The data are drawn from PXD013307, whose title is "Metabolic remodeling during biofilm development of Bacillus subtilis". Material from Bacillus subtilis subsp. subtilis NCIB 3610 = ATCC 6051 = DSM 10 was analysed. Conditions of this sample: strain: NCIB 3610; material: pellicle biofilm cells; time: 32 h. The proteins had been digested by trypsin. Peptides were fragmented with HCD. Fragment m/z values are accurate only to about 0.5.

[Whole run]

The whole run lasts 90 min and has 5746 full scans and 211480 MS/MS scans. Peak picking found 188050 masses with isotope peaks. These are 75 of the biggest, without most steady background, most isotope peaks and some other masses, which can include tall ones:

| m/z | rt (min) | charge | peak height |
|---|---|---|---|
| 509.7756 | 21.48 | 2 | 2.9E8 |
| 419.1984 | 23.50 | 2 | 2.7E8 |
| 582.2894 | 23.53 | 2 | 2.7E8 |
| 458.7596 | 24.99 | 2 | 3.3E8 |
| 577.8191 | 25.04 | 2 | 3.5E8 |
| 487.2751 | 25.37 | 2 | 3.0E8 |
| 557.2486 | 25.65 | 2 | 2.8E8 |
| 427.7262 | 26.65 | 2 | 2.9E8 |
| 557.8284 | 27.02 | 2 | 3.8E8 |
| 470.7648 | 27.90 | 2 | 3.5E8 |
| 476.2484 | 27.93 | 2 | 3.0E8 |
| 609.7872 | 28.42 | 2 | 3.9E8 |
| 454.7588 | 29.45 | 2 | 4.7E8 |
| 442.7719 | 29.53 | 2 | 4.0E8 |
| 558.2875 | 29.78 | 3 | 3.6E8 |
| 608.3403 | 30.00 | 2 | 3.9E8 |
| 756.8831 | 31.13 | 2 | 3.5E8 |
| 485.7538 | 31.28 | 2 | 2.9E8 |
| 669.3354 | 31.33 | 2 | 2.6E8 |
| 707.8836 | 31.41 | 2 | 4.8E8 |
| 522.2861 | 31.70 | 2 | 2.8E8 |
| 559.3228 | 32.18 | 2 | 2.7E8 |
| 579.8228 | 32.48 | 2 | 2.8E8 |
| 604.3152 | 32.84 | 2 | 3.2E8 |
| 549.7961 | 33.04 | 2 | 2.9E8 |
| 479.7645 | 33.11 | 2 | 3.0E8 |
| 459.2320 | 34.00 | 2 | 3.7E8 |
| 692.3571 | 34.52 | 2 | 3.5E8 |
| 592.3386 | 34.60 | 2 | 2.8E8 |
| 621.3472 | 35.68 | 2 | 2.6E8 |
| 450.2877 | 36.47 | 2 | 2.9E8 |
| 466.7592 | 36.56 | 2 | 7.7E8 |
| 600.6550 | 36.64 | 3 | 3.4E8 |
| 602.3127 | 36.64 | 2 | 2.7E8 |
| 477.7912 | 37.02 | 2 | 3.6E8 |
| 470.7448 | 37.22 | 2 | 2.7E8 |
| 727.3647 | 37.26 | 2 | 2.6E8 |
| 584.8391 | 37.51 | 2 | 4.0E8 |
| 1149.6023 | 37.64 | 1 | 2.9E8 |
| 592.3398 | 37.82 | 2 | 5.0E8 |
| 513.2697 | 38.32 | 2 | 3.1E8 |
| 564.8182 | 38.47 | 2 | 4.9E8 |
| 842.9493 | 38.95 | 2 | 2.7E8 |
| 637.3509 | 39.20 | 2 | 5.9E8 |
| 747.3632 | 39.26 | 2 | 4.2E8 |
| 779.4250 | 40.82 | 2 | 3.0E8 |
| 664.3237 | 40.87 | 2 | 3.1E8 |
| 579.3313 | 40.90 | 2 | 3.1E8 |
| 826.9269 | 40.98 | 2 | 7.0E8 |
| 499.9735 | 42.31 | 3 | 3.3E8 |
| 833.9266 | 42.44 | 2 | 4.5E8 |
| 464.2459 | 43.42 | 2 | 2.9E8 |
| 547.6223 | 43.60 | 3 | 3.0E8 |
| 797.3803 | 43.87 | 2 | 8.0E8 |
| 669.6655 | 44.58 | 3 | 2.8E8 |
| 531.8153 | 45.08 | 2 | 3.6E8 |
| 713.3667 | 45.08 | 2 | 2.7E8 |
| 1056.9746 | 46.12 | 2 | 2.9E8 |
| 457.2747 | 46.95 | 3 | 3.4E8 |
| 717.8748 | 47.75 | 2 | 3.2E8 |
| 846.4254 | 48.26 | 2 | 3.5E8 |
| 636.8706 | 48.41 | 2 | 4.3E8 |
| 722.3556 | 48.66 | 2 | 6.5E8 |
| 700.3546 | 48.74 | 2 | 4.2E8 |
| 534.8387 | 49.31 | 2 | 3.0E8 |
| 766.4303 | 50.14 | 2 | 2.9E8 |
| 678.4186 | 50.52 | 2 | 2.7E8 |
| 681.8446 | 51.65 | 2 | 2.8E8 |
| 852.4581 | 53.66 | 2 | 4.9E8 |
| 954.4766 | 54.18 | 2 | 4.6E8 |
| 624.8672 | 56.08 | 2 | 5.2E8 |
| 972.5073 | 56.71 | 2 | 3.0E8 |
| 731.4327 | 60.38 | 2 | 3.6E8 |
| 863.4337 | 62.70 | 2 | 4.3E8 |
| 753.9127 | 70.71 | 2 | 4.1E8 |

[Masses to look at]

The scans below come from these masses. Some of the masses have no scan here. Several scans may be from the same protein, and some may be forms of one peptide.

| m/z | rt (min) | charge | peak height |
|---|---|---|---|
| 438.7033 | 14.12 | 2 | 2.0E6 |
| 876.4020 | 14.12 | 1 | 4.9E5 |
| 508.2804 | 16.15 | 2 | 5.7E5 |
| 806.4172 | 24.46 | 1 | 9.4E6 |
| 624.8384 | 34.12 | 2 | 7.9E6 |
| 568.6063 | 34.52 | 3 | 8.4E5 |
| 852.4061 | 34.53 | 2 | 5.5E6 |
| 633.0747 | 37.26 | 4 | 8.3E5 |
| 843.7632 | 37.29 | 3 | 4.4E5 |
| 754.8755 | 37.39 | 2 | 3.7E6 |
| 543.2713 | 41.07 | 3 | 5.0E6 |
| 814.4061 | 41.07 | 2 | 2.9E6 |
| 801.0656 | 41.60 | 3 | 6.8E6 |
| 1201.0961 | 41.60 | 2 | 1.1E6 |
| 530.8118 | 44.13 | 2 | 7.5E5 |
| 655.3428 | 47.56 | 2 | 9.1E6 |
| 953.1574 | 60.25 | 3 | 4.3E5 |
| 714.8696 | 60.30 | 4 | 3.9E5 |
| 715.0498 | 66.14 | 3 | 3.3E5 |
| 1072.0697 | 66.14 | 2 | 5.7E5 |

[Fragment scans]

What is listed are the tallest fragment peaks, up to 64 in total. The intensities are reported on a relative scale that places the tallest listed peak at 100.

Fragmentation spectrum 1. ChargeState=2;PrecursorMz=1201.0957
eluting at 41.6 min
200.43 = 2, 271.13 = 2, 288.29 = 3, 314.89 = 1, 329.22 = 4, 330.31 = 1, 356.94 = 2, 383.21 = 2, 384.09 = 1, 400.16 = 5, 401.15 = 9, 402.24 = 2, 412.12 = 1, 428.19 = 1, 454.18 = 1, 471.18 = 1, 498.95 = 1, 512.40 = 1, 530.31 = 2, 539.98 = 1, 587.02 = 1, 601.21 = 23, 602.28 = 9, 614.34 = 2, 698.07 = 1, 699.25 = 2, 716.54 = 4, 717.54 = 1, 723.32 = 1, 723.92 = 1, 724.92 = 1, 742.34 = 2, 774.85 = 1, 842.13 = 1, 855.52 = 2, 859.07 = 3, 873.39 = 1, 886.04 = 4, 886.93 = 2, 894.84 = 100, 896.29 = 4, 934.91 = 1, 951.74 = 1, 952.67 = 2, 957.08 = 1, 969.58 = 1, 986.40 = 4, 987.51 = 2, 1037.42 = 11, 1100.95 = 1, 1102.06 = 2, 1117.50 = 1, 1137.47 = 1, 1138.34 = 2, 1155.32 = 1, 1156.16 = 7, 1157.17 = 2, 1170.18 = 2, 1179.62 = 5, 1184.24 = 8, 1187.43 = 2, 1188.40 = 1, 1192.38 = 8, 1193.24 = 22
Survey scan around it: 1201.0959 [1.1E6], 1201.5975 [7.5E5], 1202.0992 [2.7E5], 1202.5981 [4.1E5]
Best match: AQEAVDAGITC(+57.02)LGENRDAELLR (prob. 99%)
From: Pyridoxal phosphate homeostasis protein (ylmE, O31727)
Peak annotations:
200.43 = 2 ?, 271.13 = 2 y2-NH3, 288.29 = 3 y2, 314.89 = 1 ?, 329.22 = 4 b3, 330.31 = 1 ?, 356.94 = 2 ?, 383.21 = 2 ?, 384.09 = 1 ?, 400.16 = 5 b4, 401.15 = 9 y3, 402.24 = 2 y3 isotope, 412.12 = 1 ?, 428.19 = 1 ?, 454.18 = 1 ?, 471.18 = 1 ?, 498.95 = 1 ?, 512.40 = 1 ?, 530.31 = 2 ?, 539.98 = 1 ?, 587.02 = 1 ?, 601.21 = 23 y5, 602.28 = 9 y5 isotope, 614.34 = 2 ?, 698.07 = 1 ?, 699.25 = 2 ?, 716.54 = 4 y6, 717.54 = 1 y6 isotope, 723.32 = 1 ?, 723.92 = 1 ?, 724.92 = 1 ?, 742.34 = 2 b8, 774.85 = 1 ?, 842.13 = 1 ?, 855.52 = 2 ?, 859.07 = 3 y15^2, 873.39 = 1 ?, 886.04 = 4 ?, 886.93 = 2 ?, 894.84 = 100 y16^2, 896.29 = 4 ?, 934.91 = 1 ?, 951.74 = 1 ?, 952.67 = 2 ?, 957.08 = 1 ?, 969.58 = 1 ?, 986.40 = 4 y8, 987.51 = 2 y8 isotope, 1037.42 = 11 y19^2, 1100.95 = 1 ?, 1102.06 = 2 ?, 1117.50 = 1 ?, 1137.47 = 1 ?, 1138.34 = 2 ?, 1155.32 = 1 ?, 1156.16 = 7 ?, 1157.17 = 2 ?, 1170.18 = 2 ?, 1179.62 = 5 ?, 1184.24 = 8 ?, 1187.43 = 2 ?, 1188.40 = 1 ?, 1192.38 = 8 parent-H2O^2, 1193.24 = 22 ?

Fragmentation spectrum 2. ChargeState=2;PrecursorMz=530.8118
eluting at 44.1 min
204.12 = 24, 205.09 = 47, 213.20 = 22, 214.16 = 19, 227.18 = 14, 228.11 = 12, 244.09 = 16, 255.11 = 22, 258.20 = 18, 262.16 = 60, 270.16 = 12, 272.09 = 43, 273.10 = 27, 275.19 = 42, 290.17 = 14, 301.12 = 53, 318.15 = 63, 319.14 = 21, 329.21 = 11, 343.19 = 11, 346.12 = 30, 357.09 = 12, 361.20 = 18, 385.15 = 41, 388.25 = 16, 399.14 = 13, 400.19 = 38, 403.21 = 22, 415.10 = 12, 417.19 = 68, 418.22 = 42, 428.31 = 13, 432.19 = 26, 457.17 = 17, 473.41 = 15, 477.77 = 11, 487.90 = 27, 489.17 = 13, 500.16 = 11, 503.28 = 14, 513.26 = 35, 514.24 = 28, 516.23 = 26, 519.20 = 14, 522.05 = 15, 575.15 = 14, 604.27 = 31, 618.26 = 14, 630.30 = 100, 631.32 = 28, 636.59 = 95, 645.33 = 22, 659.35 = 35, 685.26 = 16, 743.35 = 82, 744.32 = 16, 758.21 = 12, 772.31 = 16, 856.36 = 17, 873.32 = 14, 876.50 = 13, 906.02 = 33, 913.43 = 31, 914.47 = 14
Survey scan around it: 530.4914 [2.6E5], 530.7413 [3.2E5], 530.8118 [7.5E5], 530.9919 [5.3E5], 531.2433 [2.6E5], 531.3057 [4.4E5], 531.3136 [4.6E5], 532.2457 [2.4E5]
Best match: FGLLNVAAAGK (prob. 99%)
From: Sensor histidine kinase YhcY (yhcY, O07527)
Peak annotations:
204.12 = 24 y2, 205.09 = 47 b2, 213.20 = 22 ?, 214.16 = 19 ?, 227.18 = 14 ?, 228.11 = 12 ?, 244.09 = 16 ?, 255.11 = 22 ?, 258.20 = 18 ?, 262.16 = 60 ?, 270.16 = 12 ?, 272.09 = 43 ?, 273.10 = 27 ?, 275.19 = 42 y3, 290.17 = 14 a3, 301.12 = 53 ?, 318.15 = 63 b3, 319.14 = 21 ?, 329.21 = 11 ?, 343.19 = 11 ?, 346.12 = 30 y4, 357.09 = 12 ?, 361.20 = 18 ?, 385.15 = 41 ?, 388.25 = 16 ?, 399.14 = 13 ?, 400.19 = 38 ?, 403.21 = 22 a4, 415.10 = 12 ?, 417.19 = 68 y5, 418.22 = 42 ?, 428.31 = 13 ?, 432.19 = 26 ?, 457.17 = 17 ?, 473.41 = 15 ?, 477.77 = 11 ?, 487.90 = 27 ?, 489.17 = 13 ?, 500.16 = 11 ?, 503.28 = 14 ?, 513.26 = 35 ?, 514.24 = 28 ?, 516.23 = 26 y6, 519.20 = 14 ?, 522.05 = 15 ?, 575.15 = 14 ?, 604.27 = 31 ?, 618.26 = 14 ?, 630.30 = 100 y7, 631.32 = 28 y7 isotope, 636.59 = 95 ?, 645.33 = 22 ?, 659.35 = 35 ?, 685.26 = 16 ?, 743.35 = 82 y8, 744.32 = 16 y8 isotope, 758.21 = 12 ?, 772.31 = 16 ?, 856.36 = 17 y9, 873.32 = 14 ?, 876.50 = 13 ?, 906.02 = 33 ?, 913.43 = 31 y10, 914.47 = 14 ?

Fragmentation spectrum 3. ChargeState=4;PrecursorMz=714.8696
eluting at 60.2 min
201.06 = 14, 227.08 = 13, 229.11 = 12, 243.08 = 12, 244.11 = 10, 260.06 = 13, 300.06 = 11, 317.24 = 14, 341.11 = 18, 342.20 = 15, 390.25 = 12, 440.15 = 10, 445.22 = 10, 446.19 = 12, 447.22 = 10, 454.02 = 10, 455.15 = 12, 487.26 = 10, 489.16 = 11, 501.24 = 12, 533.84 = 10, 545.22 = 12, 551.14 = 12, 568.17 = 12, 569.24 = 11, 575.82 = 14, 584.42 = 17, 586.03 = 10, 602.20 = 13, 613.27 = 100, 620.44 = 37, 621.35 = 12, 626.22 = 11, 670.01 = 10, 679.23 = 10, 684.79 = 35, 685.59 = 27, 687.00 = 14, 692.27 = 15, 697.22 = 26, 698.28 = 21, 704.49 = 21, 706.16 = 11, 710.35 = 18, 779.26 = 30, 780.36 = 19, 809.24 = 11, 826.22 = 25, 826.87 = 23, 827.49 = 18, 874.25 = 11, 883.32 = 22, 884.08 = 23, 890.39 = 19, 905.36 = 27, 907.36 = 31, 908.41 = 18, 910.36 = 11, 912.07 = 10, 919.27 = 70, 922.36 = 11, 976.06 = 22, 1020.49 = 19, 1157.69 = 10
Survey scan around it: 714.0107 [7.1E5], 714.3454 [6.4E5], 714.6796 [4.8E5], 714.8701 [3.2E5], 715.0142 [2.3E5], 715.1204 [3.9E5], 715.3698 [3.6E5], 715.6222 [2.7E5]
Best match: NRDDGRVEILAEGPENALQSFVEAVK (prob. 99%)
From: Acylphosphatase (acyP, O35031)
Peak annotations:
201.06 = 14 ?, 227.08 = 13 ?, 229.11 = 12 ?, 243.08 = 12 a2, 244.11 = 10 ?, 260.06 = 13 ?, 300.06 = 11 y3-NH3, 317.24 = 14 y3, 341.11 = 18 ?, 342.20 = 15 ?, 390.25 = 12 ?, 440.15 = 10 ?, 445.22 = 10 ?, 446.19 = 12 y4, 447.22 = 10 ?, 454.02 = 10 ?, 455.15 = 12 ?, 487.26 = 10 ?, 489.16 = 11 ?, 501.24 = 12 b4, 533.84 = 10 ?, 545.22 = 12 y5, 551.14 = 12 ?, 568.17 = 12 ?, 569.24 = 11 ?, 575.82 = 14 ?, 584.42 = 17 ?, 586.03 = 10 ?, 602.20 = 13 ?, 613.27 = 100 b17^3, 620.44 = 37 b11^2, 621.35 = 12 ?, 626.22 = 11 ?, 670.01 = 10 ?, 679.23 = 10 ?, 684.79 = 35 b12^2, 685.59 = 27 ?, 687.00 = 14 ?, 692.27 = 15 y6, 697.22 = 26 b6-NH3, 698.28 = 21 ?, 704.49 = 21 ?, 706.16 = 11 ?, 710.35 = 18 parent-H2O^4, 779.26 = 30 y7, 780.36 = 19 y7 isotope, 809.24 = 11 y15^2, 826.22 = 25 b15^2, 826.87 = 23 ?, 827.49 = 18 ?, 874.25 = 11 ?, 883.32 = 22 b16^2, 884.08 = 23 ?, 890.39 = 19 y8-NH3, 905.36 = 27 ?, 907.36 = 31 y8, 908.41 = 18 y8 isotope, 910.36 = 11 ?, 912.07 = 10 ?, 919.27 = 70 b17^2, 922.36 = 11 ?, 976.06 = 22 ?, 1020.49 = 19 y9, 1157.69 = 10 ?

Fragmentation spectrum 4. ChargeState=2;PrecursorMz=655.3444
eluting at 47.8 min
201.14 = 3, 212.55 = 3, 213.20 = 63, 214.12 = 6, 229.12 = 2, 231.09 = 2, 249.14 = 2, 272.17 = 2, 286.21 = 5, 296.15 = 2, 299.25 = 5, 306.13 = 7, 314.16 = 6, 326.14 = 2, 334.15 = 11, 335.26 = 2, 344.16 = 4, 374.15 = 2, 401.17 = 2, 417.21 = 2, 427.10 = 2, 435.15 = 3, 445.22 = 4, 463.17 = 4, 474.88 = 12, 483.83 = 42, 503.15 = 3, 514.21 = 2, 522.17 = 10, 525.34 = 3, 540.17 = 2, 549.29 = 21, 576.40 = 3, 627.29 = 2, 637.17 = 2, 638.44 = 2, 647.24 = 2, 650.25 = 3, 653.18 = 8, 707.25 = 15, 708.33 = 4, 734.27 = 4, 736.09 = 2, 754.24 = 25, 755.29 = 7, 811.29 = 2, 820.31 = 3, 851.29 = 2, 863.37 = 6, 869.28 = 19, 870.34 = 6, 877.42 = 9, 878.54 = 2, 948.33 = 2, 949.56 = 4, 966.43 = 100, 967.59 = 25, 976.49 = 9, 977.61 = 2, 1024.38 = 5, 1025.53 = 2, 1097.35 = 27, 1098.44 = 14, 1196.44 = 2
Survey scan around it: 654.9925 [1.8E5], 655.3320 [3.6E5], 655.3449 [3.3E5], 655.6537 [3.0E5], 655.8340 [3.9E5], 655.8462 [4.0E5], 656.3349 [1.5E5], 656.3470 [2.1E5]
Best match: FWIESALGTGTK (prob. 90%)
From: Sensor histidine kinase YhcY (yhcY, O07527)
Peak annotations:
201.14 = 3 ?, 212.55 = 3 ?, 213.20 = 63 ?, 214.12 = 6 ?, 229.12 = 2 ?, 231.09 = 2 ?, 249.14 = 2 ?, 272.17 = 2 ?, 286.21 = 5 ?, 296.15 = 2 ?, 299.25 = 5 ?, 306.13 = 7 a2, 314.16 = 6 ?, 326.14 = 2 ?, 334.15 = 11 b2, 335.26 = 2 ?, 344.16 = 4 ?, 374.15 = 2 ?, 401.17 = 2 ?, 417.21 = 2 ?, 427.10 = 2 ?, 435.15 = 3 ?, 445.22 = 4 y5-H2O, 463.17 = 4 y5, 474.88 = 12 ?, 483.83 = 42 ?, 503.15 = 3 ?, 514.21 = 2 ?, 522.17 = 10 ?, 525.34 = 3 ?, 540.17 = 2 ?, 549.29 = 21 ?, 576.40 = 3 ?, 627.29 = 2 ?, 637.17 = 2 ?, 638.44 = 2 ?, 647.24 = 2 ?, 650.25 = 3 ?, 653.18 = 8 ?, 707.25 = 15 ?, 708.33 = 4 ?, 734.27 = 4 ?, 736.09 = 2 ?, 754.24 = 25 ?, 755.29 = 7 ?, 811.29 = 2 ?, 820.31 = 3 ?, 851.29 = 2 ?, 863.37 = 6 y9, 869.28 = 19 ?, 870.34 = 6 ?, 877.42 = 9 ?, 878.54 = 2 ?, 948.33 = 2 ?, 949.56 = 4 ?, 966.43 = 100 ?, 967.59 = 25 ?, 976.49 = 9 y10, 977.61 = 2 y10 isotope, 1024.38 = 5 ?, 1025.53 = 2 ?, 1097.35 = 27 ?, 1098.44 = 14 ?, 1196.44 = 2 ?

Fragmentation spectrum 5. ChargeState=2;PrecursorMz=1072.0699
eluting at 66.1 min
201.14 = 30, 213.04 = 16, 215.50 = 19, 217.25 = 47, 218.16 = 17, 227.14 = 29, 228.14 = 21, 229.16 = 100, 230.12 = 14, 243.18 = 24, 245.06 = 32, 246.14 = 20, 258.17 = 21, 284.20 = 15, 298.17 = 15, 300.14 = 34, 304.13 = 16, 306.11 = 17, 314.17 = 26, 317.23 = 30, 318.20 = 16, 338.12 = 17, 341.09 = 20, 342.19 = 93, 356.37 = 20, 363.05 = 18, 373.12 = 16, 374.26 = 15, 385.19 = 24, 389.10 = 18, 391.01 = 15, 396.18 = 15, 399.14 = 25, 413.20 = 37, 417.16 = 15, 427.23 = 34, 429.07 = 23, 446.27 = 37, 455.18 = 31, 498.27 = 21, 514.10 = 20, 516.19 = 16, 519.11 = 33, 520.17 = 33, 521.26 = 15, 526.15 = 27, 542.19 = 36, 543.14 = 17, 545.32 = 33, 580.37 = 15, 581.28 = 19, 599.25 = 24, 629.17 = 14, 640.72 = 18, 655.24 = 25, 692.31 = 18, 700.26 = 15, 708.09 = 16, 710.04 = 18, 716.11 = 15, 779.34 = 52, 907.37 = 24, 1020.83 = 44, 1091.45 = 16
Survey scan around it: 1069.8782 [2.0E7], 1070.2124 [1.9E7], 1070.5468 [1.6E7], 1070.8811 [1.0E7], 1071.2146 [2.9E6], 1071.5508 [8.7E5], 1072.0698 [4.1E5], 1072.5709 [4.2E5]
Relative to scan 3, the neutral mass is about 713.32 Da lighter. The peaks in common include scan 3's y3, y4, y5, y6, y7, y8 and y9.
Best match: VEILAEGPENALQSFVEAVK (prob. 99%)
From: Acylphosphatase (acyP, O35031)
Peak annotations:
201.14 = 30 a2, 213.04 = 16 ?, 215.50 = 19 ?, 217.25 = 47 ?, 218.16 = 17 ?, 227.14 = 29 ?, 228.14 = 21 ?, 229.16 = 100 b2, 230.12 = 14 ?, 243.18 = 24 ?, 245.06 = 32 ?, 246.14 = 20 ?, 258.17 = 21 ?, 284.20 = 15 ?, 298.17 = 15 ?, 300.14 = 34 ?, 304.13 = 16 ?, 306.11 = 17 ?, 314.17 = 26 a3, 317.23 = 30 y3, 318.20 = 16 ?, 338.12 = 17 ?, 341.09 = 20 ?, 342.19 = 93 b3, 356.37 = 20 ?, 363.05 = 18 ?, 373.12 = 16 ?, 374.26 = 15 ?, 385.19 = 24 ?, 389.10 = 18 ?, 391.01 = 15 ?, 396.18 = 15 ?, 399.14 = 25 ?, 413.20 = 37 ?, 417.16 = 15 ?, 427.23 = 34 ?, 429.07 = 23 ?, 446.27 = 37 y4, 455.18 = 31 b4, 498.27 = 21 a5, 514.10 = 20 ?, 516.19 = 16 ?, 519.11 = 33 ?, 520.17 = 33 ?, 521.26 = 15 ?, 526.15 = 27 b5, 542.19 = 36 ?, 543.14 = 17 ?, 545.32 = 33 y5, 580.37 = 15 ?, 581.28 = 19 ?, 599.25 = 24 ?, 629.17 = 14 ?, 640.72 = 18 ?, 655.24 = 25 b6, 692.31 = 18 y6, 700.26 = 15 ?, 708.09 = 16 ?, 710.04 = 18 ?, 716.11 = 15 ?, 779.34 = 52 y7, 907.37 = 24 y8, 1020.83 = 44 y9, 1091.45 = 16 y10

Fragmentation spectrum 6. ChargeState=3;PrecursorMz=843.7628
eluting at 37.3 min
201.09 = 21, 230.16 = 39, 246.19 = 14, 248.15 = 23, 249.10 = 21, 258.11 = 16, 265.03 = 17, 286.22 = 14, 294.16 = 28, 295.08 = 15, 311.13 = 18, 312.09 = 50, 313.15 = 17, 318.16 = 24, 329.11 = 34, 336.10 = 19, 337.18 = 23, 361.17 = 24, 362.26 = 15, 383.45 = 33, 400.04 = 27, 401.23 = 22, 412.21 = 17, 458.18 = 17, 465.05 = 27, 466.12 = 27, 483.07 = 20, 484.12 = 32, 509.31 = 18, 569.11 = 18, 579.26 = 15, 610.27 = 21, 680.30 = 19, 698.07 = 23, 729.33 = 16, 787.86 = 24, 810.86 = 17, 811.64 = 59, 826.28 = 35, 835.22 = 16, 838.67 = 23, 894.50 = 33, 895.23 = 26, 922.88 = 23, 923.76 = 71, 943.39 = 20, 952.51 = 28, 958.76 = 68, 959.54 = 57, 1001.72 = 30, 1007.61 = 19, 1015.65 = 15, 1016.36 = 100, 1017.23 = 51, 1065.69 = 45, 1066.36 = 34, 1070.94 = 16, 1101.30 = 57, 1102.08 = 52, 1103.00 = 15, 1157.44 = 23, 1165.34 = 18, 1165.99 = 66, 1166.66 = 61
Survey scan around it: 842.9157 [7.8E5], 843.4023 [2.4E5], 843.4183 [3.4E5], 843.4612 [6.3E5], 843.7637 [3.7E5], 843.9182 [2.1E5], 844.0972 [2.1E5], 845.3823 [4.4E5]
Relative to scan 1, the neutral mass is about 128.09 Da heavier. Recurring here: that scan's b3 and b4. Moved by the same mass, divided by the ion's charge: scan 1's y5 to 729.33 (y6 here), y15^2 to 922.88 (y16^2 here), y16^2 to 958.76 (y17^2 here), y19^2 to 1101.30 (y20^2 here).
Best match: AQEAVDAGITC(+57.02)LGENRDAELLRK (prob. 90%)
From: Pyridoxal phosphate homeostasis protein (ylmE, O31727)
Peak annotations:
201.09 = 21 ?, 230.16 = 39 ?, 246.19 = 14 ?, 248.15 = 23 ?, 249.10 = 21 ?, 258.11 = 16 ?, 265.03 = 17 ?, 286.22 = 14 y2-NH3, 294.16 = 28 ?, 295.08 = 15 ?, 311.13 = 18 b3-H2O, 312.09 = 50 b3-NH3, 313.15 = 17 ?, 318.16 = 24 ?, 329.11 = 34 b3, 336.10 = 19 ?, 337.18 = 23 ?, 361.17 = 24 ?, 362.26 = 15 ?, 383.45 = 33 ?, 400.04 = 27 b4, 401.23 = 22 ?, 412.21 = 17 ?, 458.18 = 17 ?, 465.05 = 27 ?, 466.12 = 27 ?, 483.07 = 20 ?, 484.12 = 32 ?, 509.31 = 18 ?, 569.11 = 18 ?, 579.26 = 15 ?, 610.27 = 21 ?, 680.30 = 19 ?, 698.07 = 23 ?, 729.33 = 16 y6, 787.86 = 24 y13^2, 810.86 = 17 ?, 811.64 = 59 ?, 826.28 = 35 ?, 835.22 = 16 ?, 838.67 = 23 ?, 894.50 = 33 y15^2, 895.23 = 26 ?, 922.88 = 23 y16^2, 923.76 = 71 ?, 943.39 = 20 ?, 952.51 = 28 ?, 958.76 = 68 y17^2, 959.54 = 57 ?, 1001.72 = 30 ?, 1007.61 = 19 ?, 1015.65 = 15 ?, 1016.36 = 100 y18^2, 1017.23 = 51 ?, 1065.69 = 45 y19^2, 1066.36 = 34 ?, 1070.94 = 16 ?, 1101.30 = 57 y20^2, 1102.08 = 52 ?, 1103.00 = 15 ?, 1157.44 = 23 ?, 1165.34 = 18 ?, 1165.99 = 66 y21^2, 1166.66 = 61 ?

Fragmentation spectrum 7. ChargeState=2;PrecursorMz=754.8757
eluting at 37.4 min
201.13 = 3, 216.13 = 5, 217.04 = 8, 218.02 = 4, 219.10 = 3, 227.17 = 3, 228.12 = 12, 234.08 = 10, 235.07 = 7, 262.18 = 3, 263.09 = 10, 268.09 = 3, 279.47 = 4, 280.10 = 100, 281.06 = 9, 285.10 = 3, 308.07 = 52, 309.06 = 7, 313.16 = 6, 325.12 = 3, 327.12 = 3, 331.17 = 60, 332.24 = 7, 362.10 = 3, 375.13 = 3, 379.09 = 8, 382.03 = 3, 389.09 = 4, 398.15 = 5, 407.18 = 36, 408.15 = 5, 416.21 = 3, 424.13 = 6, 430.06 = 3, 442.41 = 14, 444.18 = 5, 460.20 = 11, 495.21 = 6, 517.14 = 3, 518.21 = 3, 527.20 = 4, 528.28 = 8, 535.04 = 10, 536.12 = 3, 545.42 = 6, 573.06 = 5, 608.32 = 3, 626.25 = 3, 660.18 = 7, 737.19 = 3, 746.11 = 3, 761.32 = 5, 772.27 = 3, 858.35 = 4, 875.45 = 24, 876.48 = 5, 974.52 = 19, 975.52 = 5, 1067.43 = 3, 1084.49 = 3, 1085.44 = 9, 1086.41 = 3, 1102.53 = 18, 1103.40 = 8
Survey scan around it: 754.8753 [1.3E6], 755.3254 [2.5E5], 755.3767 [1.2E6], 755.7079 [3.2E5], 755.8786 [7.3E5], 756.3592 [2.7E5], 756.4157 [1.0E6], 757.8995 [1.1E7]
Best match: C(+57.02)FVQVNTSLEPSK (prob. 99%)
From: Pyridoxal phosphate homeostasis protein (ylmE, O31727)
Peak annotations:
201.13 = 3 ?, 216.13 = 5 y2-H2O, 217.04 = 8 y2-NH3, 218.02 = 4 ?, 219.10 = 3 ?, 227.17 = 3 ?, 228.12 = 12 ?, 234.08 = 10 y2, 235.07 = 7 ?, 262.18 = 3 ?, 263.09 = 10 ?, 268.09 = 3 ?, 279.47 = 4 ?, 280.10 = 100 a2, 281.06 = 9 ?, 285.10 = 3 ?, 308.07 = 52 b2, 309.06 = 7 ?, 313.16 = 6 y3-H2O, 325.12 = 3 ?, 327.12 = 3 ?, 331.17 = 60 y3, 332.24 = 7 ?, 362.10 = 3 ?, 375.13 = 3 ?, 379.09 = 8 a3, 382.03 = 3 ?, 389.09 = 4 b3-H2O, 398.15 = 5 ?, 407.18 = 36 b3, 408.15 = 5 b3 isotope, 416.21 = 3 ?, 424.13 = 6 ?, 430.06 = 3 ?, 442.41 = 14 ?, 444.18 = 5 ?, 460.20 = 11 y4, 495.21 = 6 ?, 517.14 = 3 b4-H2O, 518.21 = 3 b4-NH3, 527.20 = 4 ?, 528.28 = 8 ?, 535.04 = 10 b4, 536.12 = 3 b4 isotope, 545.42 = 6 ?, 573.06 = 5 ?, 608.32 = 3 ?, 626.25 = 3 ?, 660.18 = 7 ?, 737.19 = 3 ?, 746.11 = 3 ?, 761.32 = 5 y7, 772.27 = 3 ?, 858.35 = 4 y8-NH3, 875.45 = 24 y8, 876.48 = 5 y8 isotope, 974.52 = 19 y9, 975.52 = 5 y9 isotope, 1067.43 = 3 ?, 1084.49 = 3 y10-H2O, 1085.44 = 9 y10-NH3, 1086.41 = 3 y10-NH3 isotope, 1102.53 = 18 y10, 1103.40 = 8 y10 isotope

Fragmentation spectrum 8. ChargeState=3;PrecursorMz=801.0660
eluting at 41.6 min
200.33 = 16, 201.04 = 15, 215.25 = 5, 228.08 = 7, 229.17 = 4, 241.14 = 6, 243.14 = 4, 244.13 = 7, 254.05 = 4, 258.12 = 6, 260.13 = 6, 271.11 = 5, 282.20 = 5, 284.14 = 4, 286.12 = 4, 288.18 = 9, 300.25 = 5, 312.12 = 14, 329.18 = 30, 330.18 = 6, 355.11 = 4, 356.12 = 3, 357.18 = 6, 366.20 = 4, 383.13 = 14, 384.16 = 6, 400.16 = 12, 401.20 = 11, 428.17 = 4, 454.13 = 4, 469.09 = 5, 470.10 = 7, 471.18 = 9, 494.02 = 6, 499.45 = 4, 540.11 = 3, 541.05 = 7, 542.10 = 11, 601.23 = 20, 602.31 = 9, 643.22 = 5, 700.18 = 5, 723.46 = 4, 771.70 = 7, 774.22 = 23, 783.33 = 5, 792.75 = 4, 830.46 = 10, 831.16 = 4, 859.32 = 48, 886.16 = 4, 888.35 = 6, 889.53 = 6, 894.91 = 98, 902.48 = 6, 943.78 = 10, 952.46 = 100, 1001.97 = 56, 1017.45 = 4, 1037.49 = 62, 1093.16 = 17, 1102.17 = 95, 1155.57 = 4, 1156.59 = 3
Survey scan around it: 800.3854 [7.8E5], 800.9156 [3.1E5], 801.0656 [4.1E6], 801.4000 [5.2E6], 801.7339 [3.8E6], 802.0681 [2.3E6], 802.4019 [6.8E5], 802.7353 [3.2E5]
Same neutral mass as scan 1, in a different charge state and at about the same time. The peaks in common include that scan's b3, b4, y2, y5, y15^2, y16^2 and y19^2.
Best match: AQEAVDAGITC(+57.02)LGENRDAELLR (prob. 99%)
From: Pyridoxal phosphate homeostasis protein (ylmE, O31727)
Peak annotations:
200.33 = 16 ?, 201.04 = 15 y3^2 or b4^2, 215.25 = 5 ?, 228.08 = 7 ?, 229.17 = 4 ?, 241.14 = 6 ?, 243.14 = 4 ?, 244.13 = 7 ?, 254.05 = 4 ?, 258.12 = 6 ?, 260.13 = 6 ?, 271.11 = 5 y2-NH3, 282.20 = 5 ?, 284.14 = 4 ?, 286.12 = 4 ?, 288.18 = 9 y2, 300.25 = 5 ?, 312.12 = 14 b3-NH3, 329.18 = 30 b3, 330.18 = 6 ?, 355.11 = 4 ?, 356.12 = 3 ?, 357.18 = 6 ?, 366.20 = 4 ?, 383.13 = 14 b4-NH3 or y3-H2O, 384.16 = 6 ?, 400.16 = 12 b4, 401.20 = 11 ?, 428.17 = 4 ?, 454.13 = 4 ?, 469.09 = 5 ?, 470.10 = 7 ?, 471.18 = 9 a5, 494.02 = 6 ?, 499.45 = 4 ?, 540.11 = 3 ?, 541.05 = 7 ?, 542.10 = 11 ?, 601.23 = 20 y5, 602.31 = 9 y5 isotope, 643.22 = 5 ?, 700.18 = 5 ?, 723.46 = 4 y12^2, 771.70 = 7 ?, 774.22 = 23 y13^2, 783.33 = 5 ?, 792.75 = 4 ?, 830.46 = 10 y14^2, 831.16 = 4 ?, 859.32 = 48 y15^2, 886.16 = 4 ?, 888.35 = 6 ?, 889.53 = 6 ?, 894.91 = 98 y16^2, 902.48 = 6 ?, 943.78 = 10 ?, 952.46 = 100 y17^2, 1001.97 = 56 y18^2, 1017.45 = 4 ?, 1037.49 = 62 y19^2, 1093.16 = 17 ?, 1102.17 = 95 ?, 1155.57 = 4 y10-NH3, 1156.59 = 3 ?

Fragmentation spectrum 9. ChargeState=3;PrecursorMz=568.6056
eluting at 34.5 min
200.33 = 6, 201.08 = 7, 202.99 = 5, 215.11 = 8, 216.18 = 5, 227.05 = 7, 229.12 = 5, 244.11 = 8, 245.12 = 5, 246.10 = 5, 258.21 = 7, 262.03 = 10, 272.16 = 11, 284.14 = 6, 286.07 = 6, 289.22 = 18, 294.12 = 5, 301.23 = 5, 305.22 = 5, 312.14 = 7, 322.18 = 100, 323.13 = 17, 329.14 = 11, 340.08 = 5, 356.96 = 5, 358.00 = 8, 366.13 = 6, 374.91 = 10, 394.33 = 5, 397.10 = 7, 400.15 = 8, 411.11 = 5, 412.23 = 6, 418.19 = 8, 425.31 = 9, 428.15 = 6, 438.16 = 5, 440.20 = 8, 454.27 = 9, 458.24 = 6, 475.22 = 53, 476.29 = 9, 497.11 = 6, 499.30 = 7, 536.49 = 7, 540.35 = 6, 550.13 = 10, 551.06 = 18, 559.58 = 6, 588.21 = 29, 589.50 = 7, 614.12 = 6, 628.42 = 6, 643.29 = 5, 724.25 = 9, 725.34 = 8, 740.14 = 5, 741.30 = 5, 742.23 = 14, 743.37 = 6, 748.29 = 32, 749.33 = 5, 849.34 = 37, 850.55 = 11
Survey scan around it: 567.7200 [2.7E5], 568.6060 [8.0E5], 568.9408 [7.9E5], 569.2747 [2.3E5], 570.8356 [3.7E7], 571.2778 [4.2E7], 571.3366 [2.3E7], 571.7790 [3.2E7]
Compared with scan 8, the neutral mass is about 697.38 Da lighter. The peaks in common include that scan's b3. Shifted by that mass, divided by the ion's charge: that scan's y12^2 to 374.91 (y6^2 here), y13^2 to 425.31 (y7^2 here).
Best match: AQEAVDAGITC(+57.02)LGENR (prob. 99%)
From: Pyridoxal phosphate homeostasis protein (ylmE, O31727)
Peak annotations:
200.33 = 6 ?, 201.08 = 7 ?, 202.99 = 5 ?, 215.11 = 8 ?, 216.18 = 5 ?, 227.05 = 7 ?, 229.12 = 5 ?, 244.11 = 8 ?, 245.12 = 5 ?, 246.10 = 5 ?, 258.21 = 7 ?, 262.03 = 10 ?, 272.16 = 11 y2-NH3, 284.14 = 6 ?, 286.07 = 6 ?, 289.22 = 18 y2, 294.12 = 5 ?, 301.23 = 5 ?, 305.22 = 5 ?, 312.14 = 7 b3-NH3, 322.18 = 100 ?, 323.13 = 17 ?, 329.14 = 11 b3, 340.08 = 5 ?, 356.96 = 5 ?, 358.00 = 8 ?, 366.13 = 6 ?, 374.91 = 10 y6^2, 394.33 = 5 ?, 397.10 = 7 ?, 400.15 = 8 ?, 411.11 = 5 ?, 412.23 = 6 ?, 418.19 = 8 y3, 425.31 = 9 y7^2, 428.15 = 6 b9^2, 438.16 = 5 ?, 440.20 = 8 ?, 454.27 = 9 ?, 458.24 = 6 ?, 475.22 = 53 y4, 476.29 = 9 y4 isotope, 497.11 = 6 ?, 499.30 = 7 b5, 536.49 = 7 ?, 540.35 = 6 ?, 550.13 = 10 ?, 551.06 = 18 ?, 559.58 = 6 ?, 588.21 = 29 y5, 589.50 = 7 ?, 614.12 = 6 ?, 628.42 = 6 ?, 643.29 = 5 ?, 724.25 = 9 b8-H2O, 725.34 = 8 ?, 740.14 = 5 ?, 741.30 = 5 ?, 742.23 = 14 b8, 743.37 = 6 b8 isotope, 748.29 = 32 y6, 749.33 = 5 y6 isotope, 849.34 = 37 y7, 850.55 = 11 ?

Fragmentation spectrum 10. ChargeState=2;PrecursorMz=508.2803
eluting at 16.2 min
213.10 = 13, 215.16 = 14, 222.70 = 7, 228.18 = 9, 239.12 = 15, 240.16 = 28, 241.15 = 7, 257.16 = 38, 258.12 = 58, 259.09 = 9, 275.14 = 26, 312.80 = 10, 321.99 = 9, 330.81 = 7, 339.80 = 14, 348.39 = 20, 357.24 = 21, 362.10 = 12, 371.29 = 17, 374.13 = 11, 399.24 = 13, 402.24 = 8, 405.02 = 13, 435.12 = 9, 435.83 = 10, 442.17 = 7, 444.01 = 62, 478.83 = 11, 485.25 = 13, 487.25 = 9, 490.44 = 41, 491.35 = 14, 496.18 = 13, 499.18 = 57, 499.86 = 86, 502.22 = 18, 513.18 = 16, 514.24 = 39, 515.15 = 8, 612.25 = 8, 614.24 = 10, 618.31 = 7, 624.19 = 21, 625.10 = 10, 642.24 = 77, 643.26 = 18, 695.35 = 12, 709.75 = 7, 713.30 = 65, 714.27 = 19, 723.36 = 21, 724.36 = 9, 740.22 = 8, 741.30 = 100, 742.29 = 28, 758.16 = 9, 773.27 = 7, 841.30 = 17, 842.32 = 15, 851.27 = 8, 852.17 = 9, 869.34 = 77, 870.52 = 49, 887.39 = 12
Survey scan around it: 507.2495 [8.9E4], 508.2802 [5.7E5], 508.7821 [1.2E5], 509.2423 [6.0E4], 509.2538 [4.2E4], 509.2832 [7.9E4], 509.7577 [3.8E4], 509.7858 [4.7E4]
Best match: ELRDQVQK (prob. 99%)
From: Pyridoxal phosphate homeostasis protein (ylmE, O31727)
Peak annotations:
213.10 = 13 ?, 215.16 = 14 a2, 222.70 = 7 ?, 228.18 = 9 ?, 239.12 = 15 ?, 240.16 = 28 ?, 241.15 = 7 ?, 257.16 = 38 y2-H2O, 258.12 = 58 y2-NH3 or b4^2, 259.09 = 9 ?, 275.14 = 26 y2, 312.80 = 10 ?, 321.99 = 9 ?, 330.81 = 7 ?, 339.80 = 14 ?, 348.39 = 20 ?, 357.24 = 21 ?, 362.10 = 12 ?, 371.29 = 17 b6^2 or a3, 374.13 = 11 y3, 399.24 = 13 b3, 402.24 = 8 ?, 405.02 = 13 ?, 435.12 = 9 ?, 435.83 = 10 ?, 442.17 = 7 ?, 444.01 = 62 y7^2, 478.83 = 11 ?, 485.25 = 13 y4-NH3, 487.25 = 9 ?, 490.44 = 41 ?, 491.35 = 14 ?, 496.18 = 13 b4-H2O, 499.18 = 57 parent-H2O^2, 499.86 = 86 ?, 502.22 = 18 y4, 513.18 = 16 ?, 514.24 = 39 b4, 515.15 = 8 b4 isotope, 612.25 = 8 ?, 614.24 = 10 ?, 618.31 = 7 ?, 624.19 = 21 b5-H2O, 625.10 = 10 b5-H2O isotope, 642.24 = 77 b5, 643.26 = 18 b5 isotope, 695.35 = 12 ?, 709.75 = 7 ?, 713.30 = 65 ?, 714.27 = 19 ?, 723.36 = 21 b6-H2O, 724.36 = 9 b6-H2O isotope, 740.22 = 8 ?, 741.30 = 100 b6, 742.29 = 28 b6 isotope, 758.16 = 9 ?, 773.27 = 7 y6, 841.30 = 17 ?, 842.32 = 15 ?, 851.27 = 8 b7-H2O, 852.17 = 9 ?, 869.34 = 77 b7, 870.52 = 49 b7 isotope, 887.39 = 12 ?

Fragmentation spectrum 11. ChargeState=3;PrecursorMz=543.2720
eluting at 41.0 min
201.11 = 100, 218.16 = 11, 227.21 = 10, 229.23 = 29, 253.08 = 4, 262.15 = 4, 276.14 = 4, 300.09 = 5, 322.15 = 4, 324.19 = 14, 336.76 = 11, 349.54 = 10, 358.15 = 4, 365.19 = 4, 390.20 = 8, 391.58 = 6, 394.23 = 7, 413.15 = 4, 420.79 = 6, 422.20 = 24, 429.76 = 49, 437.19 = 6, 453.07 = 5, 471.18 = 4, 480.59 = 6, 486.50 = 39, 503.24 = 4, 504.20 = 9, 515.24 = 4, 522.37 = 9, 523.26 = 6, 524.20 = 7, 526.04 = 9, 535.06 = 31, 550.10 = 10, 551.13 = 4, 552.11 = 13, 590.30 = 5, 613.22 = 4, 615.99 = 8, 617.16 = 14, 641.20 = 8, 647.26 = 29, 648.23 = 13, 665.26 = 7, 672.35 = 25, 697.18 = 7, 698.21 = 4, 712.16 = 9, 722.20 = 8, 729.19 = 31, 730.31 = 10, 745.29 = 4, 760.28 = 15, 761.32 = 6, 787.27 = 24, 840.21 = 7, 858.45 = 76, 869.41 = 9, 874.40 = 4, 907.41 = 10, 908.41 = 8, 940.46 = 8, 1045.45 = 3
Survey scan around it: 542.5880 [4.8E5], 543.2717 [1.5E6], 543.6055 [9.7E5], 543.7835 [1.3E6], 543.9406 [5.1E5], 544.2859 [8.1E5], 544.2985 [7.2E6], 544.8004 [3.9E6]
Best match: GNPEWHFIGSLQSR (prob. 99%)
From: Pyridoxal phosphate homeostasis protein (ylmE, O31727)
Peak annotations:
201.11 = 100 ?, 218.16 = 11 ?, 227.21 = 10 ?, 229.23 = 29 ?, 253.08 = 4 ?, 262.15 = 4 y2, 276.14 = 4 ?, 300.09 = 5 ?, 322.15 = 4 ?, 324.19 = 14 y6^2, 336.76 = 11 ?, 349.54 = 10 ?, 358.15 = 4 ?, 365.19 = 4 ?, 390.20 = 8 y3, 391.58 = 6 ?, 394.23 = 7 ?, 413.15 = 4 ?, 420.79 = 6 ?, 422.20 = 24 ?, 429.76 = 49 ?, 437.19 = 6 ?, 453.07 = 5 ?, 471.18 = 4 ?, 480.59 = 6 ?, 486.50 = 39 y12^3, 503.24 = 4 y4, 504.20 = 9 ?, 515.24 = 4 ?, 522.37 = 9 ?, 523.26 = 6 ?, 524.20 = 7 ?, 526.04 = 9 ?, 535.06 = 31 ?, 550.10 = 10 ?, 551.13 = 4 ?, 552.11 = 13 ?, 590.30 = 5 y5, 613.22 = 4 ?, 615.99 = 8 y10^2, 617.16 = 14 ?, 641.20 = 8 ?, 647.26 = 29 y6, 648.23 = 13 y6 isotope, 665.26 = 7 ?, 672.35 = 25 ?, 697.18 = 7 ?, 698.21 = 4 ?, 712.16 = 9 ?, 722.20 = 8 ?, 729.19 = 31 y12^2, 730.31 = 10 ?, 745.29 = 4 ?, 760.28 = 15 y7, 761.32 = 6 y7 isotope, 787.27 = 24 ?, 840.21 = 7 ?, 858.45 = 76 ?, 869.41 = 9 ?, 874.40 = 4 ?, 907.41 = 10 y8, 908.41 = 8 ?, 940.46 = 8 ?, 1045.45 = 3 ?

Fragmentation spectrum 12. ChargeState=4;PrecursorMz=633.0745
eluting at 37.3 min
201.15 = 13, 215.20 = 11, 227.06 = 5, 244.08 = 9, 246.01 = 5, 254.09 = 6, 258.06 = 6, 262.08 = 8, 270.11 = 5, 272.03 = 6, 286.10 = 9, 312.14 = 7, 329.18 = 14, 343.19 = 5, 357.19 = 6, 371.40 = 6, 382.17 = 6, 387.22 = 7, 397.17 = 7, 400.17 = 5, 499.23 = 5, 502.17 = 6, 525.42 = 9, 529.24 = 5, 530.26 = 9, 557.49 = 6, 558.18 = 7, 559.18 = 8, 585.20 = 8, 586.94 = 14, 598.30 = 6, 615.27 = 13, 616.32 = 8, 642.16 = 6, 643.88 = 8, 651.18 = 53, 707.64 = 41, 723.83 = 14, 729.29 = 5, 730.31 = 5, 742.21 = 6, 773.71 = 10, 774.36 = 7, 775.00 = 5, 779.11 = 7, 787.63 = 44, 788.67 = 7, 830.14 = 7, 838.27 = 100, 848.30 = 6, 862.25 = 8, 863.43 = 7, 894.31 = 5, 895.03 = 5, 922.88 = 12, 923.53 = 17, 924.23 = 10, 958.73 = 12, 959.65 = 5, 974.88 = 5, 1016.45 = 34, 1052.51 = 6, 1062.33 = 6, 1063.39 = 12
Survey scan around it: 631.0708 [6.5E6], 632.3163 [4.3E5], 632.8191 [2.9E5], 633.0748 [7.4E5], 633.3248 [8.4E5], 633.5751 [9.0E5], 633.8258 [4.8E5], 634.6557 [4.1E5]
Same neutral mass as scan 6, in a different charge state and at about the same time. The peaks in common include that scan's b3, b4, y13^2, y16^2, y17^2 and y18^2.
Best match: AQEAVDAGITC(+57.02)LGENRDAELLRK (prob. 99%)
From: Pyridoxal phosphate homeostasis protein (ylmE, O31727)
Peak annotations:
201.15 = 13 ?, 215.20 = 11 ?, 227.06 = 5 ?, 244.08 = 9 ?, 246.01 = 5 ?, 254.09 = 6 ?, 258.06 = 6 ?, 262.08 = 8 ?, 270.11 = 5 ?, 272.03 = 6 ?, 286.10 = 9 y2-NH3, 312.14 = 7 b3-NH3, 329.18 = 14 b3, 343.19 = 5 ?, 357.19 = 6 ?, 371.40 = 6 ?, 382.17 = 6 b4-H2O, 387.22 = 7 ?, 397.17 = 7 ?, 400.17 = 5 b4, 499.23 = 5 b5, 502.17 = 6 ?, 525.42 = 9 y13^3, 529.24 = 5 y4, 530.26 = 9 ?, 557.49 = 6 ?, 558.18 = 7 ?, 559.18 = 8 ?, 585.20 = 8 ?, 586.94 = 14 ?, 598.30 = 6 ?, 615.27 = 13 b12^2, 616.32 = 8 ?, 642.16 = 6 ?, 643.88 = 8 b13^2, 651.18 = 53 y11^2, 707.64 = 41 y12^2, 723.83 = 14 ?, 729.29 = 5 ?, 730.31 = 5 ?, 742.21 = 6 b8, 773.71 = 10 ?, 774.36 = 7 ?, 775.00 = 5 ?, 779.11 = 7 ?, 787.63 = 44 y13^2, 788.67 = 7 ?, 830.14 = 7 ?, 838.27 = 100 y14^2, 848.30 = 6 ?, 862.25 = 8 ?, 863.43 = 7 ?, 894.31 = 5 ?, 895.03 = 5 ?, 922.88 = 12 y16^2, 923.53 = 17 ?, 924.23 = 10 ?, 958.73 = 12 y17^2, 959.65 = 5 ?, 974.88 = 5 ?, 1016.45 = 34 y18^2, 1052.51 = 6 ?, 1062.33 = 6 ?, 1063.39 = 12 ?

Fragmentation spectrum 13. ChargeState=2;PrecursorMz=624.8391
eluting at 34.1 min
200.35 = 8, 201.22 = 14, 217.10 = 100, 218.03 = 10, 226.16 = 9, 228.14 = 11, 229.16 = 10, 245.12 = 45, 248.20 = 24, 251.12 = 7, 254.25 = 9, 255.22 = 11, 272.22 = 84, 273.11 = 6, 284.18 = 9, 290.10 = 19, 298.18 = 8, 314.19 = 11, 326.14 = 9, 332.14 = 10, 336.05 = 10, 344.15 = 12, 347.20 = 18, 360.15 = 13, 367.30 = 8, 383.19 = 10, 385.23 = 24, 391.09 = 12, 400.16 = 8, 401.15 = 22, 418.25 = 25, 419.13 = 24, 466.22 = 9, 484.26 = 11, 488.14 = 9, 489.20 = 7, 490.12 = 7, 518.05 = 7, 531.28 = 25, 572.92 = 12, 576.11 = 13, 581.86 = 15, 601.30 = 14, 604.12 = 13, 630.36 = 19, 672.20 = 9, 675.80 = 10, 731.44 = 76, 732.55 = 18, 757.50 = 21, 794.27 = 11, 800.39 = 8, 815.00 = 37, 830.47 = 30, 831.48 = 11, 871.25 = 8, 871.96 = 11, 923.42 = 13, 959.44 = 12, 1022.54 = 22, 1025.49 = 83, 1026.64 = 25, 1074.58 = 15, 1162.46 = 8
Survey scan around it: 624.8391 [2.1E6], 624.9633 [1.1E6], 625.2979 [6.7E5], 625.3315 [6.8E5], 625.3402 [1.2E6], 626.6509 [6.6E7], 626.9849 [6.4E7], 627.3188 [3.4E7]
Best match: SSDEVTVIAVTK (prob. 99%)
From: Pyridoxal phosphate homeostasis protein (ylmE, O31727)
Peak annotations:
200.35 = 8 ?, 201.22 = 14 ?, 217.10 = 100 ?, 218.03 = 10 ?, 226.16 = 9 ?, 228.14 = 11 ?, 229.16 = 10 ?, 245.12 = 45 ?, 248.20 = 24 y2, 251.12 = 7 ?, 254.25 = 9 ?, 255.22 = 11 ?, 272.22 = 84 ?, 273.11 = 6 ?, 284.18 = 9 ?, 290.10 = 19 b3, 298.18 = 8 ?, 314.19 = 11 ?, 326.14 = 9 ?, 332.14 = 10 ?, 336.05 = 10 ?, 344.15 = 12 ?, 347.20 = 18 y3, 360.15 = 13 ?, 367.30 = 8 ?, 383.19 = 10 ?, 385.23 = 24 ?, 391.09 = 12 a4, 400.16 = 8 y4-H2O, 401.15 = 22 b4-H2O, 418.25 = 25 y4, 419.13 = 24 b4, 466.22 = 9 ?, 484.26 = 11 ?, 488.14 = 9 ?, 489.20 = 7 ?, 490.12 = 7 ?, 518.05 = 7 b5, 531.28 = 25 y5, 572.92 = 12 ?, 576.11 = 13 ?, 581.86 = 15 ?, 601.30 = 14 b6-H2O, 604.12 = 13 ?, 630.36 = 19 y6, 672.20 = 9 ?, 675.80 = 10 ?, 731.44 = 76 y7, 732.55 = 18 y7 isotope, 757.50 = 21 ?, 794.27 = 11 ?, 800.39 = 8 ?, 815.00 = 37 ?, 830.47 = 30 y8, 831.48 = 11 ?, 871.25 = 8 ?, 871.96 = 11 ?, 923.42 = 13 ?, 959.44 = 12 y9, 1022.54 = 22 ?, 1025.49 = 83 ?, 1026.64 = 25 ?, 1074.58 = 15 y10, 1162.46 = 8 ?

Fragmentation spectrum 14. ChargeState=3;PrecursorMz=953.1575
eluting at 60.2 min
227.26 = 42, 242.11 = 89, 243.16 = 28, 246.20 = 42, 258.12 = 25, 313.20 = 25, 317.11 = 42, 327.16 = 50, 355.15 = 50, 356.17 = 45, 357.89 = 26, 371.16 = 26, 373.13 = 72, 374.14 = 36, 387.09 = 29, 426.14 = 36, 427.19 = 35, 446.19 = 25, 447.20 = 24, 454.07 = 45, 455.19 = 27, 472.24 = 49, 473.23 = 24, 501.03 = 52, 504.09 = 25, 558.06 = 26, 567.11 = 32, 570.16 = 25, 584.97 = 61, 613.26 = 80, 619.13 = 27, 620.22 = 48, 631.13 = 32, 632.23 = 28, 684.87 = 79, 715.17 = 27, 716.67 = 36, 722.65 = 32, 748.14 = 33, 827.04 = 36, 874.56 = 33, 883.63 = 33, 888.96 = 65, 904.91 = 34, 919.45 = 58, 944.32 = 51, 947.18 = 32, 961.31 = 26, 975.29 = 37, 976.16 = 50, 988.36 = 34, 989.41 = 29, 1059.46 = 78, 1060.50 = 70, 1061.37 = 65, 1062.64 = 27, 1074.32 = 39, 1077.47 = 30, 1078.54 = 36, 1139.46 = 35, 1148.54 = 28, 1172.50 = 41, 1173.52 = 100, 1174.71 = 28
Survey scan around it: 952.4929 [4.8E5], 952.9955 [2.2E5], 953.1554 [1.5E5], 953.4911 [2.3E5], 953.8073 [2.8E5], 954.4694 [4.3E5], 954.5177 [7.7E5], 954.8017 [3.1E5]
Best match: NRDDGRVEILAEGPENALQSFVEAVK as its M+1 isotope (prob. 50%); N(+0.98)RDDGRVEILAEGPENALQSFVEAVK (prob. 25%); NRDDGRVEILAEGPEN(+0.98)ALQSFVEAVK (prob. 10%)
The 1 Da shift has two readings: isotope or deamidation.
From: Acylphosphatase (acyP, O35031)
Peak annotations, taking the likeliest candidate:
227.26 = 42 ?, 242.11 = 89 ?, 243.16 = 28 ?, 246.20 = 42 y2, 258.12 = 25 ?, 313.20 = 25 ?, 317.11 = 42 y3, 327.16 = 50 ?, 355.15 = 50 ?, 356.17 = 45 ?, 357.89 = 26 b6^2, 371.16 = 26 ?, 373.13 = 72 ?, 374.14 = 36 ?, 387.09 = 29 ?, 426.14 = 36 ?, 427.19 = 35 ?, 446.19 = 25 y4, 447.20 = 24 ?, 454.07 = 45 ?, 455.19 = 27 ?, 472.24 = 49 ?, 473.23 = 24 ?, 501.03 = 52 b4, 504.09 = 25 ?, 558.06 = 26 b5, 567.11 = 32 ?, 570.16 = 25 ?, 584.97 = 61 b10^2, 613.26 = 80 ?, 619.13 = 27 ?, 620.22 = 48 b11^2, 631.13 = 32 ?, 632.23 = 28 ?, 684.87 = 79 b12^2, 715.17 = 27 ?, 716.67 = 36 y13^2, 722.65 = 32 ?, 748.14 = 33 ?, 827.04 = 36 ?, 874.56 = 33 ?, 883.63 = 33 b16^2, 888.96 = 65 ?, 904.91 = 34 ?, 919.45 = 58 ?, 944.32 = 51 ?, 947.18 = 32 ?, 961.31 = 26 ?, 975.29 = 37 b18^2, 976.16 = 50 ?, 988.36 = 34 ?, 989.41 = 29 ?, 1059.46 = 78 ?, 1060.50 = 70 ?, 1061.37 = 65 ?, 1062.64 = 27 ?, 1074.32 = 39 ?, 1077.47 = 30 ?, 1078.54 = 36 ?, 1139.46 = 35 ?, 1148.54 = 28 ?, 1172.50 = 41 ?, 1173.52 = 100 ?, 1174.71 = 28 ?

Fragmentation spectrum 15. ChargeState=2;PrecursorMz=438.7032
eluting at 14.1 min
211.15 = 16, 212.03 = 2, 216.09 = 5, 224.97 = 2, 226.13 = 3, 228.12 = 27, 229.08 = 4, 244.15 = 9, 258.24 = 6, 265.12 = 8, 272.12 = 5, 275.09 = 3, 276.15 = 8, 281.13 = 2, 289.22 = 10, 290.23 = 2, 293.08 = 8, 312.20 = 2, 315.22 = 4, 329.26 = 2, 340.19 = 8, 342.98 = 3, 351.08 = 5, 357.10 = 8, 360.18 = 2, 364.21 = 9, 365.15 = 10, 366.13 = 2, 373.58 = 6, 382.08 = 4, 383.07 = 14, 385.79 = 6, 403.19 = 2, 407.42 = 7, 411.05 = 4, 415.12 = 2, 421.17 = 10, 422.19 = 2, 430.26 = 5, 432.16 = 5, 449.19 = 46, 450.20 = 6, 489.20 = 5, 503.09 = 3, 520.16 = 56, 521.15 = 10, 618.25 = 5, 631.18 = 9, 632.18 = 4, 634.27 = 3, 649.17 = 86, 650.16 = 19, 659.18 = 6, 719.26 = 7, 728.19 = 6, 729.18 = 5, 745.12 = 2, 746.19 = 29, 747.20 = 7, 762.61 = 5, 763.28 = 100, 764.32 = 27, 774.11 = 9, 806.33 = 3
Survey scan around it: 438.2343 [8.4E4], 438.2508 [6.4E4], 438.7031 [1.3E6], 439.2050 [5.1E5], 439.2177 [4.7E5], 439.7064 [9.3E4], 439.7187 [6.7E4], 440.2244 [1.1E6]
Best match: INEAC(+57.02)NR (prob. 99%)
From: Pyridoxal phosphate homeostasis protein (ylmE, O31727)
Peak annotations:
211.15 = 16 b2-NH3, 212.03 = 2 ?, 216.09 = 5 ?, 224.97 = 2 ?, 226.13 = 3 ?, 228.12 = 27 b2, 229.08 = 4 ?, 244.15 = 9 ?, 258.24 = 6 ?, 265.12 = 8 ?, 272.12 = 5 y2-NH3, 275.09 = 3 ?, 276.15 = 8 ?, 281.13 = 2 ?, 289.22 = 10 y2, 290.23 = 2 ?, 293.08 = 8 ?, 312.20 = 2 ?, 315.22 = 4 ?, 329.26 = 2 ?, 340.19 = 8 b3-NH3, 342.98 = 3 ?, 351.08 = 5 ?, 357.10 = 8 b3, 360.18 = 2 ?, 364.21 = 9 ?, 365.15 = 10 ?, 366.13 = 2 ?, 373.58 = 6 ?, 382.08 = 4 ?, 383.07 = 14 ?, 385.79 = 6 ?, 403.19 = 2 ?, 407.42 = 7 ?, 411.05 = 4 ?, 415.12 = 2 ?, 421.17 = 10 ?, 422.19 = 2 ?, 430.26 = 5 ?, 432.16 = 5 y3-NH3, 449.19 = 46 y3, 450.20 = 6 y3 isotope, 489.20 = 5 ?, 503.09 = 3 ?, 520.16 = 56 y4, 521.15 = 10 y4 isotope, 618.25 = 5 ?, 631.18 = 9 y5-H2O, 632.18 = 4 ?, 634.27 = 3 ?, 649.17 = 86 y5, 650.16 = 19 y5 isotope, 659.18 = 6 ?, 719.26 = 7 ?, 728.19 = 6 ?, 729.18 = 5 ?, 745.12 = 2 ?, 746.19 = 29 y6-NH3, 747.20 = 7 y6-NH3 isotope, 762.61 = 5 ?, 763.28 = 100 y6, 764.32 = 27 y6 isotope, 774.11 = 9 ?, 806.33 = 3 ?

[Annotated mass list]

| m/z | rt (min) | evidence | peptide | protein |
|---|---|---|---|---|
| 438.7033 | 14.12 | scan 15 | INEAC(+57.02)NR | ylmE |
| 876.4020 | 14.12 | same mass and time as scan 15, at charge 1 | INEAC(+57.02)NR | ylmE |
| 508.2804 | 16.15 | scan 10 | ELRDQVQK | ylmE |
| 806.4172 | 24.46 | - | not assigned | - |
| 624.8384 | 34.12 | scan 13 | SSDEVTVIAVTK | ylmE |
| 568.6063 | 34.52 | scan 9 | AQEAVDAGITC(+57.02)LGENR | ylmE |
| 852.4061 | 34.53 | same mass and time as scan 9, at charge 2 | AQEAVDAGITC(+57.02)LGENR | ylmE |
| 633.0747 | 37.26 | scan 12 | AQEAVDAGITC(+57.02)LGENRDAELLRK | ylmE |
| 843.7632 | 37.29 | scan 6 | AQEAVDAGITC(+57.02)LGENRDAELLRK | ylmE |
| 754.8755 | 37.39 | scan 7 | C(+57.02)FVQVNTSLEPSK | ylmE |
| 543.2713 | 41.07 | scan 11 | GNPEWHFIGSLQSR | ylmE |
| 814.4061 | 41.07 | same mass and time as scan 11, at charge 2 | GNPEWHFIGSLQSR | ylmE |
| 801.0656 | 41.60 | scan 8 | AQEAVDAGITC(+57.02)LGENRDAELLR | ylmE |
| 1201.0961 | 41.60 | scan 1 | AQEAVDAGITC(+57.02)LGENRDAELLR | ylmE |
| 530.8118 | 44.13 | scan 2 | FGLLNVAAAGK | yhcY |
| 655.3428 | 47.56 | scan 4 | FWIESALGTGTK | yhcY |
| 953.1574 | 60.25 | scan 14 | NRDDGRVEILAEGPENALQSFVEAVK as its M+1 isotope (uncertain) | acyP |
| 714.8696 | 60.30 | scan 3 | NRDDGRVEILAEGPENALQSFVEAVK | acyP |
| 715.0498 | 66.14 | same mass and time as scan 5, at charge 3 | VEILAEGPENALQSFVEAVK | acyP |
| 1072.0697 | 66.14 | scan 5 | VEILAEGPENALQSFVEAVK | acyP |

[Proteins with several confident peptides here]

- Scans 1, 6, 7, 8, 9, 10, 11, 12, 13 and 15: 8 peptides of Pyridoxal phosphate homeostasis protein (ylmE, O31727). These scans cover residues 14-20, 24-35, 42-64, 70-83, 117-129 and 177-184 of its 230 residues.
- Scans 2 and 4: 2 peptides of Sensor histidine kinase YhcY (yhcY, O07527). These scans cover residues 133-143 and 353-364 of its 379 residues.
- Scans 3, 5 and 14: 2 peptides of Acylphosphatase (acyP, O35031). These scans cover residues 36-61 of its 91 residues.